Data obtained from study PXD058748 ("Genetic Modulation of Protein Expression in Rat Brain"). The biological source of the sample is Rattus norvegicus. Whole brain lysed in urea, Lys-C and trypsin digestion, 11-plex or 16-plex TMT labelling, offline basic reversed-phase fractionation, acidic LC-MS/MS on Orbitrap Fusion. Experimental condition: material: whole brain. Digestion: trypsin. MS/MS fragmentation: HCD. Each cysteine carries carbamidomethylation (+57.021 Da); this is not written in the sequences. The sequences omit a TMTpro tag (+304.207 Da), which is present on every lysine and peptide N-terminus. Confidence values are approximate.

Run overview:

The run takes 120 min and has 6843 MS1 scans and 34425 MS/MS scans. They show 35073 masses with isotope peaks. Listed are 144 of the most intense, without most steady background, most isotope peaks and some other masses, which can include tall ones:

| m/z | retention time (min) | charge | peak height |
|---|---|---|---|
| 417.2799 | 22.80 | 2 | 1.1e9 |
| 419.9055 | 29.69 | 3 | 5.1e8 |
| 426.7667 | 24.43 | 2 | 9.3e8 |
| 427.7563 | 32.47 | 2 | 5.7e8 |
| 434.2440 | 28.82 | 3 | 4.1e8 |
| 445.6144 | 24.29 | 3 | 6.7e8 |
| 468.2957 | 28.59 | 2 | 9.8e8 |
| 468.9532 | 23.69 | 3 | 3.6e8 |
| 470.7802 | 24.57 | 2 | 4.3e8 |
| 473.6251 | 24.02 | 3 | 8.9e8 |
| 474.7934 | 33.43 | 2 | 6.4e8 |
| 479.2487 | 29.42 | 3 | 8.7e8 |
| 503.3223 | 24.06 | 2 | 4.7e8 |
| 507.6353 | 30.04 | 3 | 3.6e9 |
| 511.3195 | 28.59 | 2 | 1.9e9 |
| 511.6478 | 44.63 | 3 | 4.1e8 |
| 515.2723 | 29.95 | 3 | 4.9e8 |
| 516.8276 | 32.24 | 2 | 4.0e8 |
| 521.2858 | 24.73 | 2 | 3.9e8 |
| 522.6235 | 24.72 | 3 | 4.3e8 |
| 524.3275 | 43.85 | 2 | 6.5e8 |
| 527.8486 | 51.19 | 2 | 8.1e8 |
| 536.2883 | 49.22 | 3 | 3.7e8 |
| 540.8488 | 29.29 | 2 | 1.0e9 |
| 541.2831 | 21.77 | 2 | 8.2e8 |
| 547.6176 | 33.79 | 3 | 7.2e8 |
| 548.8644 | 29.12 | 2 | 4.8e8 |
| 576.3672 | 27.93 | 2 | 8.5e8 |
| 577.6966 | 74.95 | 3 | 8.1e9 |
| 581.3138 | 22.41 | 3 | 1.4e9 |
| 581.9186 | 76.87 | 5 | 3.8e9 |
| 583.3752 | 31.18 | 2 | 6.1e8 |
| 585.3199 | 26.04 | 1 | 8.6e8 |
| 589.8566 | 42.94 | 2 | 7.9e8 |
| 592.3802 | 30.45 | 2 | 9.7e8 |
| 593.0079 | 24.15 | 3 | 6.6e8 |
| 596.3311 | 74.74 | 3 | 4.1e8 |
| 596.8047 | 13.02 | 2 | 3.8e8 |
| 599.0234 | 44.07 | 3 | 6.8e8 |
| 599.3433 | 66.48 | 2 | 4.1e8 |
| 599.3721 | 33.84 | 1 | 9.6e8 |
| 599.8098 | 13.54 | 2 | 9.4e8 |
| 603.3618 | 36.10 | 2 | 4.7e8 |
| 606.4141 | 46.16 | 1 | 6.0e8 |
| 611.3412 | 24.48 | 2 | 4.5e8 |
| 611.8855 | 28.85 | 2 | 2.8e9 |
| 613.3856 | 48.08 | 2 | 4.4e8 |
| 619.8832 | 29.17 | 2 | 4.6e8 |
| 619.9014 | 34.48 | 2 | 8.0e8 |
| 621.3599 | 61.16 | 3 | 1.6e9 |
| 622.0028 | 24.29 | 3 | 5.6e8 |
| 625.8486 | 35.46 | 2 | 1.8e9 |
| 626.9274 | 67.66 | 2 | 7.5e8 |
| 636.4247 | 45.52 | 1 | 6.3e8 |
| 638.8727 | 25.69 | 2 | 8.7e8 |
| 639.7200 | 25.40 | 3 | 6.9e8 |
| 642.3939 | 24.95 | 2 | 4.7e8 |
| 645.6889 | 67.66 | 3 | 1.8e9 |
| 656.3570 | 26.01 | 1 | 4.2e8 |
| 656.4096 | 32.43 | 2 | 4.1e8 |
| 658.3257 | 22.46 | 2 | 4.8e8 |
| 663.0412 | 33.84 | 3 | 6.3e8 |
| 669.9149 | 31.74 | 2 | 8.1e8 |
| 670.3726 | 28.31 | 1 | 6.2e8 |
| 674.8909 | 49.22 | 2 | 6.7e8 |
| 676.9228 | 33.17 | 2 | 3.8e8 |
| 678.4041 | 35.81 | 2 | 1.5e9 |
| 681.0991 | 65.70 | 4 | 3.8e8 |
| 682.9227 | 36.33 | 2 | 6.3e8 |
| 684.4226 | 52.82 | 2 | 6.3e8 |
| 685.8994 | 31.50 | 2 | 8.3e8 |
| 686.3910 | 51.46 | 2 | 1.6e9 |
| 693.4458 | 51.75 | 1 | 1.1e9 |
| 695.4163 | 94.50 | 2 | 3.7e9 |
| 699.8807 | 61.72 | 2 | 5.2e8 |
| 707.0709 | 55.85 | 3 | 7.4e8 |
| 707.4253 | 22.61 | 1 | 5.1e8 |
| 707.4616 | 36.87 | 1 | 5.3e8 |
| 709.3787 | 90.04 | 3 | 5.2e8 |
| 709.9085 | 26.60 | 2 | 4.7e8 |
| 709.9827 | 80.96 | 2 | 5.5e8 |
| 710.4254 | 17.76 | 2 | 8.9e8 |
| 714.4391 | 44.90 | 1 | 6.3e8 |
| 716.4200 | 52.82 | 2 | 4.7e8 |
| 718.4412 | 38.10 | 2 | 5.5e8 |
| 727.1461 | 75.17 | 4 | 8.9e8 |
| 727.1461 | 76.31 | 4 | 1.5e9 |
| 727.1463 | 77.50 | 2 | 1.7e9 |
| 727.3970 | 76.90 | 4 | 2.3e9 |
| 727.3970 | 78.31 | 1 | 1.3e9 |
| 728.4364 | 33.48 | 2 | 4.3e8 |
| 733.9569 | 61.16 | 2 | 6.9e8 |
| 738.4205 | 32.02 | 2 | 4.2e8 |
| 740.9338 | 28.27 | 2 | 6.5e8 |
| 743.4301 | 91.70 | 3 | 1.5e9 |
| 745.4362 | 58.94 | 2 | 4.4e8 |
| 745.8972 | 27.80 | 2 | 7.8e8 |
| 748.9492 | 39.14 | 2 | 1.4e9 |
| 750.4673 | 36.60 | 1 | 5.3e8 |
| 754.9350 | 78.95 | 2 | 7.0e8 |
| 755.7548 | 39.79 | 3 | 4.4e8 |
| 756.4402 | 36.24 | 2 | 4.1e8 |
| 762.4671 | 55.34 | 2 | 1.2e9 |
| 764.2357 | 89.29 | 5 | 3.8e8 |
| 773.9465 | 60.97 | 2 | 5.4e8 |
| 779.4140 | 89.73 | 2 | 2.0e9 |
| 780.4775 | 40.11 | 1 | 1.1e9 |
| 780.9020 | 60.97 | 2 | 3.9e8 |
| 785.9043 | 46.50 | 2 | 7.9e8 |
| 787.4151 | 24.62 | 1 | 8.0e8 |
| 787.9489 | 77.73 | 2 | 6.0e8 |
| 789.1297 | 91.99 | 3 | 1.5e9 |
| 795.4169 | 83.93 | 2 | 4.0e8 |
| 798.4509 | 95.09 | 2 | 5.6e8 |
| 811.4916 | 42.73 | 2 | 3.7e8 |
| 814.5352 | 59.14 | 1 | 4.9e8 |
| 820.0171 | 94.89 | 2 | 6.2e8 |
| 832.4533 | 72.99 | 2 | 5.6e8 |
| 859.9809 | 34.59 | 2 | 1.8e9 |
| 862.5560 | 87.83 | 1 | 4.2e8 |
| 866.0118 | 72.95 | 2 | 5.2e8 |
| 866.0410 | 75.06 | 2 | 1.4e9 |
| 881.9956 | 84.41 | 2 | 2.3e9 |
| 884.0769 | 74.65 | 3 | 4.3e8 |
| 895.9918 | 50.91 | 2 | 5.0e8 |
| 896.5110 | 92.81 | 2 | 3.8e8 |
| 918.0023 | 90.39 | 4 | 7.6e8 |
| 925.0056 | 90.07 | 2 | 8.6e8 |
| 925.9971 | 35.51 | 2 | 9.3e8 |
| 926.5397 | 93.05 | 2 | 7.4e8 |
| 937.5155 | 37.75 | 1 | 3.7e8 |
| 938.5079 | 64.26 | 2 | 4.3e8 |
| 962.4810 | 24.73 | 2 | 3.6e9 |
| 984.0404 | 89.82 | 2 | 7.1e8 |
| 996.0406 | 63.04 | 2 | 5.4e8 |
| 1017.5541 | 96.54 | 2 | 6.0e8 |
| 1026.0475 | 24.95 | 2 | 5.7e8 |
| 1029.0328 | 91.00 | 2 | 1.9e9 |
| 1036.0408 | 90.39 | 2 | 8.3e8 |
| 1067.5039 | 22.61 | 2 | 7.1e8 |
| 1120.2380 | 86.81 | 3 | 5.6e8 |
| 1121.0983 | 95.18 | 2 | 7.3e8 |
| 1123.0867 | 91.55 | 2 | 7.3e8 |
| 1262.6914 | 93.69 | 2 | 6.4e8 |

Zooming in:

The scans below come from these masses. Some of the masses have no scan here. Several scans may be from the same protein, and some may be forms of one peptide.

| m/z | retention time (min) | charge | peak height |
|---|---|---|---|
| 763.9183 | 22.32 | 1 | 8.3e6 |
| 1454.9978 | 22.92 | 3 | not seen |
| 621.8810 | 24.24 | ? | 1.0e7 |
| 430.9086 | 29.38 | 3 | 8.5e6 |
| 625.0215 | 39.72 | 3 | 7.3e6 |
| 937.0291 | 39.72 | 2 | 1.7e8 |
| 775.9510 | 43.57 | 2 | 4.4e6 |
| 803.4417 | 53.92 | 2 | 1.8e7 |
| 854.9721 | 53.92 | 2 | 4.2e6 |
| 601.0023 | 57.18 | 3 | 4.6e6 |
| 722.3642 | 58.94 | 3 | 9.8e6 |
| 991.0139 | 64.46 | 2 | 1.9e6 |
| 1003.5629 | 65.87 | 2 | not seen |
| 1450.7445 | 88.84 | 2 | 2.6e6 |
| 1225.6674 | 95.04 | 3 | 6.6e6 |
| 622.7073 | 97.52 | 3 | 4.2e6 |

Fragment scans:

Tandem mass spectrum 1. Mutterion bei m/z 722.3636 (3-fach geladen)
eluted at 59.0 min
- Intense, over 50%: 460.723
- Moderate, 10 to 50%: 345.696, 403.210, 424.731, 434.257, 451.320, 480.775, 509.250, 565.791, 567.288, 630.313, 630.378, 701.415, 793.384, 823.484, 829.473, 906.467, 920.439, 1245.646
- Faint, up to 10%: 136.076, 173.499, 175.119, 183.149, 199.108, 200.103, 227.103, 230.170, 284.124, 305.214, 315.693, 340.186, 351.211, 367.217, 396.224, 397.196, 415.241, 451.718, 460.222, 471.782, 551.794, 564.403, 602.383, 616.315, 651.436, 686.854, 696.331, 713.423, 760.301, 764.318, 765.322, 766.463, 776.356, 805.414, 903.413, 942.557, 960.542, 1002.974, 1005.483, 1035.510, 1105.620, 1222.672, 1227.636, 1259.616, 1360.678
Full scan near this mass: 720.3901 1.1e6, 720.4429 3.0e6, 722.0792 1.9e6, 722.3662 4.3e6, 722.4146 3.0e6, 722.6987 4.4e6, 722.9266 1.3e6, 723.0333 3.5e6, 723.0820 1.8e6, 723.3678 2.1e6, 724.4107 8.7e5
Annotated peaks:
175.119	y1+ +R
567.288	y5+
696.331	y6+ +E
793.384	y7+ +P
397.196	y7++
906.467	y8+ +L
1035.510	y9+ +E
1245.646	y11+ +PL
1360.678	y12+ +D
345.696	b4++
805.414	b5+ +D
403.210	b5++
920.439	b6+ +D
460.723	b6++
509.250	b7++ +P
565.791	b8++ +L
1259.616	b9+ +E
630.313	b9++
686.854	b10++ +L
776.356	y7-NH3+
1227.636	y11-H2O+
903.413	b6-NH3+
451.718	b6-H2O++
199.108	internal PE-CO
227.103	internal PE
284.124	internal PEG
340.186	internal PLE
305.214	whole tag
Likeliest peptide: RGGDDDPLELPEGTSFR
Est. probability: 0.99
From: Purine-rich element-binding protein gamma (Purg, A6IVT5)

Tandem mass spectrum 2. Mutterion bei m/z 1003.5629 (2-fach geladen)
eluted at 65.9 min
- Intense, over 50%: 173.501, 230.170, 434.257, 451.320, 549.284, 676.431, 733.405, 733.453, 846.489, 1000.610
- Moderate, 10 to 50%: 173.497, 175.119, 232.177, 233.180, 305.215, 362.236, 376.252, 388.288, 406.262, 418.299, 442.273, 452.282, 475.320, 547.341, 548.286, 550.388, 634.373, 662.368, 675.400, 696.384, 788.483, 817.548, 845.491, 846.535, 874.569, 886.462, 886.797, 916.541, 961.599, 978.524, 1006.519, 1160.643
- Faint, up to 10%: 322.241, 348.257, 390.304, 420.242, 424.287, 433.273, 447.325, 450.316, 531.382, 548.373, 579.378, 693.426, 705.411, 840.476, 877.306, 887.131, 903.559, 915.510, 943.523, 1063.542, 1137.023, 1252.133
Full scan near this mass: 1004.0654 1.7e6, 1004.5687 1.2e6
Annotated peaks:
451.320	y1+ +K
579.378	y2+ +Q
676.431	y3+ +P
733.453	y4+ +G
846.535	y5+ +L
903.559	y6+ +G
452.282	y6++
1000.610	y7+ +P
1160.643	y8+ +C
434.257	b1+ +E
549.284	b2+ +D
662.368	b3+ +L
733.405	b4+ +A
846.489	b5+ +L
1006.519	b6+ +C
406.262	a1+
634.373	a3+
705.411	a4+
978.524	a6+
305.215	whole tag
Likeliest peptide: EDLALCPGLGPQK
Est. probability: 0.99
From: ERCC excision repair 1, endonuclease non-catalytic subunit (Ercc1, A0ABK0LQQ1)

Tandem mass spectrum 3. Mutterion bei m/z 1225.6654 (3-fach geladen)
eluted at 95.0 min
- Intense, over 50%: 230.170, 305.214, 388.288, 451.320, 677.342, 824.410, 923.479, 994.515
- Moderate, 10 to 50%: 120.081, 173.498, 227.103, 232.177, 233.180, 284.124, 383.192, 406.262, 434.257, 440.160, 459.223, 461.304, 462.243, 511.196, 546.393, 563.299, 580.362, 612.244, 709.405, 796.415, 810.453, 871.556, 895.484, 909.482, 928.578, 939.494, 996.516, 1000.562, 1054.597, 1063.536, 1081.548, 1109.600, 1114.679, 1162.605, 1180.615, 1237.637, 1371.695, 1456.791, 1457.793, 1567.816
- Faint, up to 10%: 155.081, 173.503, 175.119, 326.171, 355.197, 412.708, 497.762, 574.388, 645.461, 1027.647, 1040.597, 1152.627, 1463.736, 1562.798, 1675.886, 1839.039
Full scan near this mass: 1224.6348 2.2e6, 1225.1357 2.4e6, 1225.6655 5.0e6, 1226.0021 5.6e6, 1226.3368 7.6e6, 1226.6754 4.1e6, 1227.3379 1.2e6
Annotated peaks:
451.320	y1+ +K
580.362	y2+ +E
709.405	y3+ +E
810.453	y4+ +T
939.494	y5+ +E
996.516	y6+ +G
1109.600	y7+ +L
1371.695	y9+ +FD
1567.816	y11+ +PV
1000.562	y12++ +K
434.257	b1+ +E
563.299	b2+ +E
677.342	b3+ +N
824.410	b4+ +F
923.479	b5+ +V
994.515	b6+ +A
1081.548	b7+ +S
1180.615	b8+ +V
1237.637	b9+ +G
1463.736	b11+ +PE
1562.798	b12+ +V
1675.886	b13+ +I
1054.597	b14++ +K
1063.536	b7-H2O+
1162.605	b8-H2O+
406.262	a1+
796.415	a4+
895.484	a5+
1152.627	a8+
155.081	internal GP
227.103	internal PE
284.124	internal GPE
326.171	internal PEV
383.192	internal VGPE
459.223	internal PVFD
546.393	internal IK
645.461	internal VIK
871.556	internal PEVIK
120.081	imm F
305.214	whole tag
Likeliest peptide: EENFVASVGPEVIKPVFDLGETEEK
Est. probability: 0.99
From: MAP kinase-activating death domain protein (Madd, O08873)

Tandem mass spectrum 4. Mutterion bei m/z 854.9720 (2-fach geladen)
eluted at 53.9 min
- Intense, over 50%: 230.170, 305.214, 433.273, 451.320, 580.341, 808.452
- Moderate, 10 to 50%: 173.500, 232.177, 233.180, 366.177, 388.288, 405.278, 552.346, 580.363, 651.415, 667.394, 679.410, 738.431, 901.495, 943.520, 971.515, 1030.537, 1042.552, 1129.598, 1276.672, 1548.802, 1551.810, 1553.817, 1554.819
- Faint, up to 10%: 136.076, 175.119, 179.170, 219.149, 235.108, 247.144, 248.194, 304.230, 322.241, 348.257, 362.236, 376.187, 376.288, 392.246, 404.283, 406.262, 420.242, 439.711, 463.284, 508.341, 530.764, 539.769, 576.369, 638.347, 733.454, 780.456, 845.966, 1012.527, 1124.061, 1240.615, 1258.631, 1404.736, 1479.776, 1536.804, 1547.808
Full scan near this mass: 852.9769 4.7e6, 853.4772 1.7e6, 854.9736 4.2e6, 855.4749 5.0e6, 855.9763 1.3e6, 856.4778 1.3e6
Annotated peaks:
451.320	y1+ +K
580.363	y2+ +E
667.394	y3+ +S
738.431	y4+ +A
901.495	y5+ +Y
1030.537	y6+ +E
1276.672	y8+ +FV
433.273	b1+ +Q
580.341	b2+ +F
679.410	b3+ +V
808.452	b4+ +E
971.515	b5+ +Y
1042.552	b6+ +A
1258.631	b8+ +SE
1012.527	y6-H2O+
1240.615	b8-H2O+
405.278	a1+
552.346	a2+
651.415	a3+
780.456	a4+
943.520	a5+
845.966	parent-H2O++
219.149	internal FV-CO
235.108	internal YA
247.144	internal FV
376.187	internal FVE
136.076	imm Y
305.214	whole tag
Likeliest peptide: QFVEYASEK
Est. probability: 0.99
From: Mitofusin-2 (Mfn2, Q8R500)

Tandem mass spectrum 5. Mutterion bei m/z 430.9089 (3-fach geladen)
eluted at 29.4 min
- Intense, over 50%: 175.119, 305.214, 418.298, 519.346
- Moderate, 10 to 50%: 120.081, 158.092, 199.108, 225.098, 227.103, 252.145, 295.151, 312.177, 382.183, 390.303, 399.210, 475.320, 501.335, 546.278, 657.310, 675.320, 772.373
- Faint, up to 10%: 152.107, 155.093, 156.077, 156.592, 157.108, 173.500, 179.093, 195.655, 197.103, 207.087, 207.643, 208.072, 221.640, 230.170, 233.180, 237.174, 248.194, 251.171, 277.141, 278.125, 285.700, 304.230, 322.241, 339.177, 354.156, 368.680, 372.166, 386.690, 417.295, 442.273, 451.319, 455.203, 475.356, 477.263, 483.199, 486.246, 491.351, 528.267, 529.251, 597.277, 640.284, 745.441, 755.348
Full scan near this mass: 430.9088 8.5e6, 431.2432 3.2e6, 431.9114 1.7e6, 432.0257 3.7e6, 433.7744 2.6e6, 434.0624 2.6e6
Annotated peaks:
175.119	y1+ +R
312.177	y2+ +H
156.592	y2++
399.210	y3+ +S
546.278	y4+ +F
675.320	y5+ +E
772.373	y6+ +P
386.690	y6++
418.298	b1+ +L
519.346	b2+ +T
745.441	b4+ +PE
157.108	y1-H2O+
158.092	y1-NH3+
295.151	y2-NH3+
382.183	y3-NH3+
528.267	y4-H2O+
529.251	y4-NH3+
657.310	y5-H2O+
755.348	y6-NH3+
501.335	b2-H2O+
390.303	a1+
491.351	a2+
197.103	internal SH-CO
199.108	internal TP
207.087	internal SH-H2O
225.098	internal SH
227.103	internal PE
354.156	internal FSH-H2O
372.166	internal FSH
120.081	imm F
305.214	whole tag
Likeliest peptide: LTPEFSHR
Est. probability: 0.99
From: Glutathione S-transferase LANCL1 (Lancl1, Q9QX69)

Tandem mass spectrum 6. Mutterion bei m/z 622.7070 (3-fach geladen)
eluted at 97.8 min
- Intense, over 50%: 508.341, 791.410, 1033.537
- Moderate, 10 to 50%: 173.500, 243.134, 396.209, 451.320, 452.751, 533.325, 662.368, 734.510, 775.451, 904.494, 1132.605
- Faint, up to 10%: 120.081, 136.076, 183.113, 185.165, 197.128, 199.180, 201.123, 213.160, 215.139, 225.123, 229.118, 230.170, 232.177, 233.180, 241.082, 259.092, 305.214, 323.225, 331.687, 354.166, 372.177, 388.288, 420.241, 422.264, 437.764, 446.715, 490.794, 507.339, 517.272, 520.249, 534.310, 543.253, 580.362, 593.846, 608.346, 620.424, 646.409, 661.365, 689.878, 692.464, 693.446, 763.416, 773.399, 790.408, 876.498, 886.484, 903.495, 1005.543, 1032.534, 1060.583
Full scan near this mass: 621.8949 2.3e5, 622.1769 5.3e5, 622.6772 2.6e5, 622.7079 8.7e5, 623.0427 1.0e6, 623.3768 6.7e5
Annotated peaks:
451.320	y1+ +K
508.341	y2+ +G
734.510	y4+ +IL
420.241	b1+ +D
533.325	b2+ +L
662.368	b3+ +E
791.410	b4+ +E
904.494	b5+ +L
1033.537	b6+ +E
1132.605	b7+ +V
773.399	b4-H2O+
886.484	b5-H2O+
763.416	a4+
876.498	a5+
1005.543	a6+
185.165	internal VI-CO
201.123	internal EV-CO
213.160	internal VI
215.139	internal LE-CO
225.123	internal LE-H2O
229.118	internal EV
241.082	internal EE-H2O
243.134	internal LE
259.092	internal EE
354.166	internal LEE-H2O
372.177	internal LEE
305.214	whole tag
Likeliest peptide: DLEELEVILGK
Est. probability: 0.99
From: Regulator of microtubule dynamics protein 3 (Rmdn3, Q66H15)
Another precursor seems to contribute: DLLEVADILEK (3+, m/z 622.71): y2+ 580.362, b3+ 646.409, y3+ 693.446, b4+ 775.451, b7+ 1060.583

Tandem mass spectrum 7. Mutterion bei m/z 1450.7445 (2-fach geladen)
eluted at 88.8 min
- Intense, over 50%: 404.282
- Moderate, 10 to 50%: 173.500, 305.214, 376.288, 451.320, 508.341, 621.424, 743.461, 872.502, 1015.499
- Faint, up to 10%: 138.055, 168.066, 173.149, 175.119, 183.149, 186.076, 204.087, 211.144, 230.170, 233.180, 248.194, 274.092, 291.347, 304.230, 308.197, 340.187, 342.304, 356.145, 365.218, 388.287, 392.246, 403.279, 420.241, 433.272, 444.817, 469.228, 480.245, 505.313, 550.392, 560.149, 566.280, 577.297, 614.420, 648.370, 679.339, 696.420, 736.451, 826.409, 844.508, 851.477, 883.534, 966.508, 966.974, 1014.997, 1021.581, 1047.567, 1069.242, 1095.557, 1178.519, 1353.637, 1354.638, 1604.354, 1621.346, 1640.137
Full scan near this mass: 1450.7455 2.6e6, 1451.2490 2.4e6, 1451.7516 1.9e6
Annotated peaks:
451.320	y1+ +K
508.341	y2+ +G
621.424	y3+ +L
736.451	y4+ +D
851.477	y5+ +D
966.508	y6+ +D
1095.557	y7+ +E
1353.637	y9+ +EE
1014.997	y16++
404.282	b1+ +V
614.420	b3+ +PL
743.461	b4+ +E
872.502	b5+ +E
376.288	a1+
844.508	a5+
183.149	internal PL-CO
211.144	internal PL
308.197	internal PPL
340.187	internal PLE
356.145	internal EEP
365.218	internal PPLG
469.228	internal PLEE
480.245	internal PLGPD
566.280	internal PLEEP
577.297	internal PPLGPD
305.214	whole tag
1015.499	y16++ iso1
1354.638	y9+ iso1
Likeliest peptide: VPLEEPPLGPDVEEEDDDLGK
Est. probability: 0.99
From: Anion exchange protein 3 (Slc4a3, P23348)

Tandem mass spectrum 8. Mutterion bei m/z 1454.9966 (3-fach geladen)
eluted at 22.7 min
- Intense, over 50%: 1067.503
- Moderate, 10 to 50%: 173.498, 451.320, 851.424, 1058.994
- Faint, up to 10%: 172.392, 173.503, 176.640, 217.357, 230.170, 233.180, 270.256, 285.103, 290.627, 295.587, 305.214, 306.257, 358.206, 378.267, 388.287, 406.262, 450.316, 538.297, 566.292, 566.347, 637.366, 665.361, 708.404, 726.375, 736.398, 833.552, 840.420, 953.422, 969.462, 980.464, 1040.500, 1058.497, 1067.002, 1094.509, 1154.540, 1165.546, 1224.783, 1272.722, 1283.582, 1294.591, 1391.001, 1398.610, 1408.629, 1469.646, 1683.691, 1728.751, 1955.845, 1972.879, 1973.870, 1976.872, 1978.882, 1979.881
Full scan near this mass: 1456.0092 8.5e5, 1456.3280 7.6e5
Annotated peaks:
451.320	y1+ +K
566.347	y2+ +D
726.375	y3+ +C
1398.610	y20++
305.214	whole tag
Likeliest peptide: DIQTGATGSGEM(+15.99)VCTICQEEYSEAPNEM(+15.99)VICDK
Est. probability: 0.60
From: Metal response element binding transcription factor 2 (Mtf2, A0ABK0LFS0), if the peptide is right

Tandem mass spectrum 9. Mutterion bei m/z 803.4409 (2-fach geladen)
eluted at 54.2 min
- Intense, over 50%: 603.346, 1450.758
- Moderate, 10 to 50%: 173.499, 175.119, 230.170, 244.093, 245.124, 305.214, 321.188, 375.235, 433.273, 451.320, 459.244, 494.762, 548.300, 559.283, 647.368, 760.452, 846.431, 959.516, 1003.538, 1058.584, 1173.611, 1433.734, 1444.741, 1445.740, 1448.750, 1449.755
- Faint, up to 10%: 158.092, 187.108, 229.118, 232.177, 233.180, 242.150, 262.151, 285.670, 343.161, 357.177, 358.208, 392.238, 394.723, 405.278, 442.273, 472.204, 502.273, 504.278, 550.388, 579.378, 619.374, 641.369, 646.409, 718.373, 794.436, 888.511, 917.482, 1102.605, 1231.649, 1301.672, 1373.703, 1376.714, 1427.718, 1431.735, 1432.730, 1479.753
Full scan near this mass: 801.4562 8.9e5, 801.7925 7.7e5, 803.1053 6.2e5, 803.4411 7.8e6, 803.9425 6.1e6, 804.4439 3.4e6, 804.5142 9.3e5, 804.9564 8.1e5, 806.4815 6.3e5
Annotated peaks:
175.119	y1+ +R
262.151	y2+ +S
375.235	y3+ +I
504.278	y4+ +E
603.346	y5+ +V
718.373	y6+ +D
846.431	y7+ +Q
959.516	y8+ +I
1058.584	y9+ +V
1173.611	y10+ +D
433.273	b1+ +Q
548.300	b2+ +D
647.368	b3+ +V
760.452	b4+ +I
888.511	b5+ +Q
1003.538	b6+ +D
1102.605	b7+ +V
1231.649	b8+ +E
158.092	y1-NH3+
245.124	y2-NH3+
358.208	y3-NH3+
405.278	a1+
619.374	a3+
794.436	parent-H2O++
229.118	internal VE
242.150	internal IQ
244.093	internal QD
343.161	internal QDV
357.177	internal IQD
472.204	internal QDVE
305.214	whole tag
Likeliest peptide: QDVIQDVEISR
Est. probability: 0.99
From: MAP kinase-activating death domain protein (Madd, O08873)

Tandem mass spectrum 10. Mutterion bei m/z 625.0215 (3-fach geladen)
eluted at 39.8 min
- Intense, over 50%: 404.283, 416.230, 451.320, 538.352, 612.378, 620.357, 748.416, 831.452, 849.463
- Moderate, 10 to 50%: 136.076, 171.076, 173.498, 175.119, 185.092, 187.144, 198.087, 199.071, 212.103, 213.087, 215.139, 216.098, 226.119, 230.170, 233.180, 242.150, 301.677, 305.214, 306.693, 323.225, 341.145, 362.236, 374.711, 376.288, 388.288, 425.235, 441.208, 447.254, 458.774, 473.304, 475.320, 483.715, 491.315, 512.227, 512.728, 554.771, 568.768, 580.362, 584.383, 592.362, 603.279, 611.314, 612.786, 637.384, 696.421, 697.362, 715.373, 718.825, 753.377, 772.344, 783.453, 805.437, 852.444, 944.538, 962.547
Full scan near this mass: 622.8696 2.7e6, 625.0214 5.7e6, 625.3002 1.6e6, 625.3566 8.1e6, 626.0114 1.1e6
Annotated peaks:
451.320	y1+ +K
538.352	y2+ +S
696.421	y4+ +AS
783.453	y5+ +S
404.283	b1+ +V
491.315	b2+ +S
620.357	b3+ +E
748.416	b4+ +Q
849.463	b5+ +T
962.547	b6+ +L
447.254	y6-H2O++
473.304	b2-H2O+
831.452	b5-H2O+
944.538	b6-H2O+
376.288	a1+
592.362	a3+
187.144	internal TL-CO
198.087	internal QS-H2O
215.139	internal TL
216.098	internal QS
242.150	internal LQ
305.214	whole tag
Likeliest peptide: VSEQTLQSASSK
Est. probability: 0.99
From: Synaptojanin-1 (Synj1, Q62910)

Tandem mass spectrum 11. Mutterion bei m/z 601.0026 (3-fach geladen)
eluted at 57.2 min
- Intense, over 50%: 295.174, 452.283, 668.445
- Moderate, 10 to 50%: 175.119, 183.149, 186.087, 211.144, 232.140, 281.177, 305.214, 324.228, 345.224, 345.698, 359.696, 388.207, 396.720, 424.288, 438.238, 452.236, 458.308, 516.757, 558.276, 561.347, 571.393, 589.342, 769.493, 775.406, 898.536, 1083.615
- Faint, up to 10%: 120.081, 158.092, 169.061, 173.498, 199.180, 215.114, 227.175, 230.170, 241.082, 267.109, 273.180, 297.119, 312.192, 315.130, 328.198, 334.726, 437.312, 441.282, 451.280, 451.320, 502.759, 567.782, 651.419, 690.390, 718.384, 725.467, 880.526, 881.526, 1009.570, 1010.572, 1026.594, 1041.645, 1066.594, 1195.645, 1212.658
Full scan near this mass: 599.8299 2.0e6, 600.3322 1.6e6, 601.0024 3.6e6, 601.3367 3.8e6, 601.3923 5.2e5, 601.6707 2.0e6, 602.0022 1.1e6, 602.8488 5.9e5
Annotated peaks:
175.119	y1+ +R
232.140	y2+ +G
345.224	y3+ +L
458.308	y4+ +L
571.393	y5+ +L
668.445	y6+ +P
334.726	y6++
769.493	y7+ +T
898.536	y8+ +E
1026.594	y9+ +Q
1083.615	y10+ +G
1212.658	y11+ +E
452.283	b1+ +F
589.342	b2+ +H
295.174	b2++
718.384	b3+ +E
359.696	b3++
775.406	b4+ +G
388.207	b4++
452.236	b5++ +Q
516.757	b6++ +E
158.092	y1-NH3+
215.114	y2-NH3+
328.198	y3-NH3+
441.282	y4-NH3+
651.419	y6-NH3+
880.526	y8-H2O+
1009.570	y9-NH3+
1066.594	y10-NH3+
558.276	b7-H2O++
424.288	a1+
561.347	a2+
690.390	a3+
183.149	internal PL-CO
186.087	internal GQ
199.180	internal LL-CO
211.144	internal PL
227.175	internal LL
267.109	internal HE
297.119	internal EGQ-H2O
312.192	internal TPL
315.130	internal EGQ
324.228	internal PLL
437.312	internal PLLL
120.081	imm F
305.214	whole tag
881.526	y8-H2O+ iso1
1010.572	y9-NH3+ iso1
Likeliest peptide: FHEGQETPLLLGR
Est. probability: 0.99
From: MAP kinase-activating death domain protein (Madd, O08873)

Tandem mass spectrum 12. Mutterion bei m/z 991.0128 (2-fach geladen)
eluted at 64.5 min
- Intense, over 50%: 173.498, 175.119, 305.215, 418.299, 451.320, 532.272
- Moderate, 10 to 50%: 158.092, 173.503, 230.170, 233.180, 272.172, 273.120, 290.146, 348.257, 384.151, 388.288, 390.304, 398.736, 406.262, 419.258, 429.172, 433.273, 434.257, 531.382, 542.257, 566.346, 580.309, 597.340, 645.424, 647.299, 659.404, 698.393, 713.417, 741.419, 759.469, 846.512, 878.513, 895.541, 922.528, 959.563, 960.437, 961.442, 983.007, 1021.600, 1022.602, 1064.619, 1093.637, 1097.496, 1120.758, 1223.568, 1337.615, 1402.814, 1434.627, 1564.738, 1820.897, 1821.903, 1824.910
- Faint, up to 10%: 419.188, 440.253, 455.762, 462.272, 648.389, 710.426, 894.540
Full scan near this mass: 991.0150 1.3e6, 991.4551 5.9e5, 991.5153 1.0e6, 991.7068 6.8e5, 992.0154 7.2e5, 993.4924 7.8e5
Annotated peaks:
175.119	y1+ +R
290.146	y2+ +D
419.188	y3+ +E
532.272	y4+ +I
647.299	y5+ +D
960.437	y8+ +AQN
418.299	b1+ +L
531.382	b2+ +L
645.424	b3+ +N
759.469	b4+ +N
922.528	b5+ +Y
1021.600	b6+ +V
158.092	y1-NH3+
273.120	y2-NH3+
390.304	a1+
894.540	a5+
429.172	internal AQND
305.215	whole tag
Likeliest peptide: LLNNYVAQNDIEDR
Est. probability: 0.90
From: Inter-alpha-trypsin inhibitor heavy chain 5 (Itih5, M0RAR2)

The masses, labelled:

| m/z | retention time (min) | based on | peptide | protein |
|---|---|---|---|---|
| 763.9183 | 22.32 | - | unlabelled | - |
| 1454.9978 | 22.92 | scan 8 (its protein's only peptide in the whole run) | DIQTGATGSGEM(+15.99)VCTICQEEYSEAPNEM(+15.99)VICDK (uncertain) | Mtf2, if the peptide is right (rests on one peptide) |
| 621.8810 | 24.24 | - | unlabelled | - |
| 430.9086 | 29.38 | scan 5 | LTPEFSHR | Lancl1 |
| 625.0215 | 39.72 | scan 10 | VSEQTLQSASSK | Synj1 |
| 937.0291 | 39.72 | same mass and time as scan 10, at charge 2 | VSEQTLQSASSK | Synj1 |
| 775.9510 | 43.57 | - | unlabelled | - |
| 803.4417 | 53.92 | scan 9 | QDVIQDVEISR | Madd |
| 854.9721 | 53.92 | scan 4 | QFVEYASEK | Mfn2 |
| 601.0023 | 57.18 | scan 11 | FHEGQETPLLLGR | Madd |
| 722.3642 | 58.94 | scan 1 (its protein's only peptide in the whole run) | RGGDDDPLELPEGTSFR | Purg (rests on one peptide) |
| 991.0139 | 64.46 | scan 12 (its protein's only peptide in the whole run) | LLNNYVAQNDIEDR | Itih5 (rests on one peptide) |
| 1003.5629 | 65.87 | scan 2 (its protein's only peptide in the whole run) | EDLALCPGLGPQK | Ercc1 (rests on one peptide) |
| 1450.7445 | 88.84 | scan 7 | VPLEEPPLGPDVEEEDDDLGK | Slc4a3 |
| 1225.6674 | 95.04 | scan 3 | EENFVASVGPEVIKPVFDLGETEEK | Madd |
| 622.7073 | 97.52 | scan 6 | DLEELEVILGK | Rmdn3 |

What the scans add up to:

- Scans 3, 9 and 11: 3 peptides of MAP kinase-activating death domain protein (Madd, O08873). These scans cover residues 447-459, 974-984 and 1092-1116 of its 1602 residues.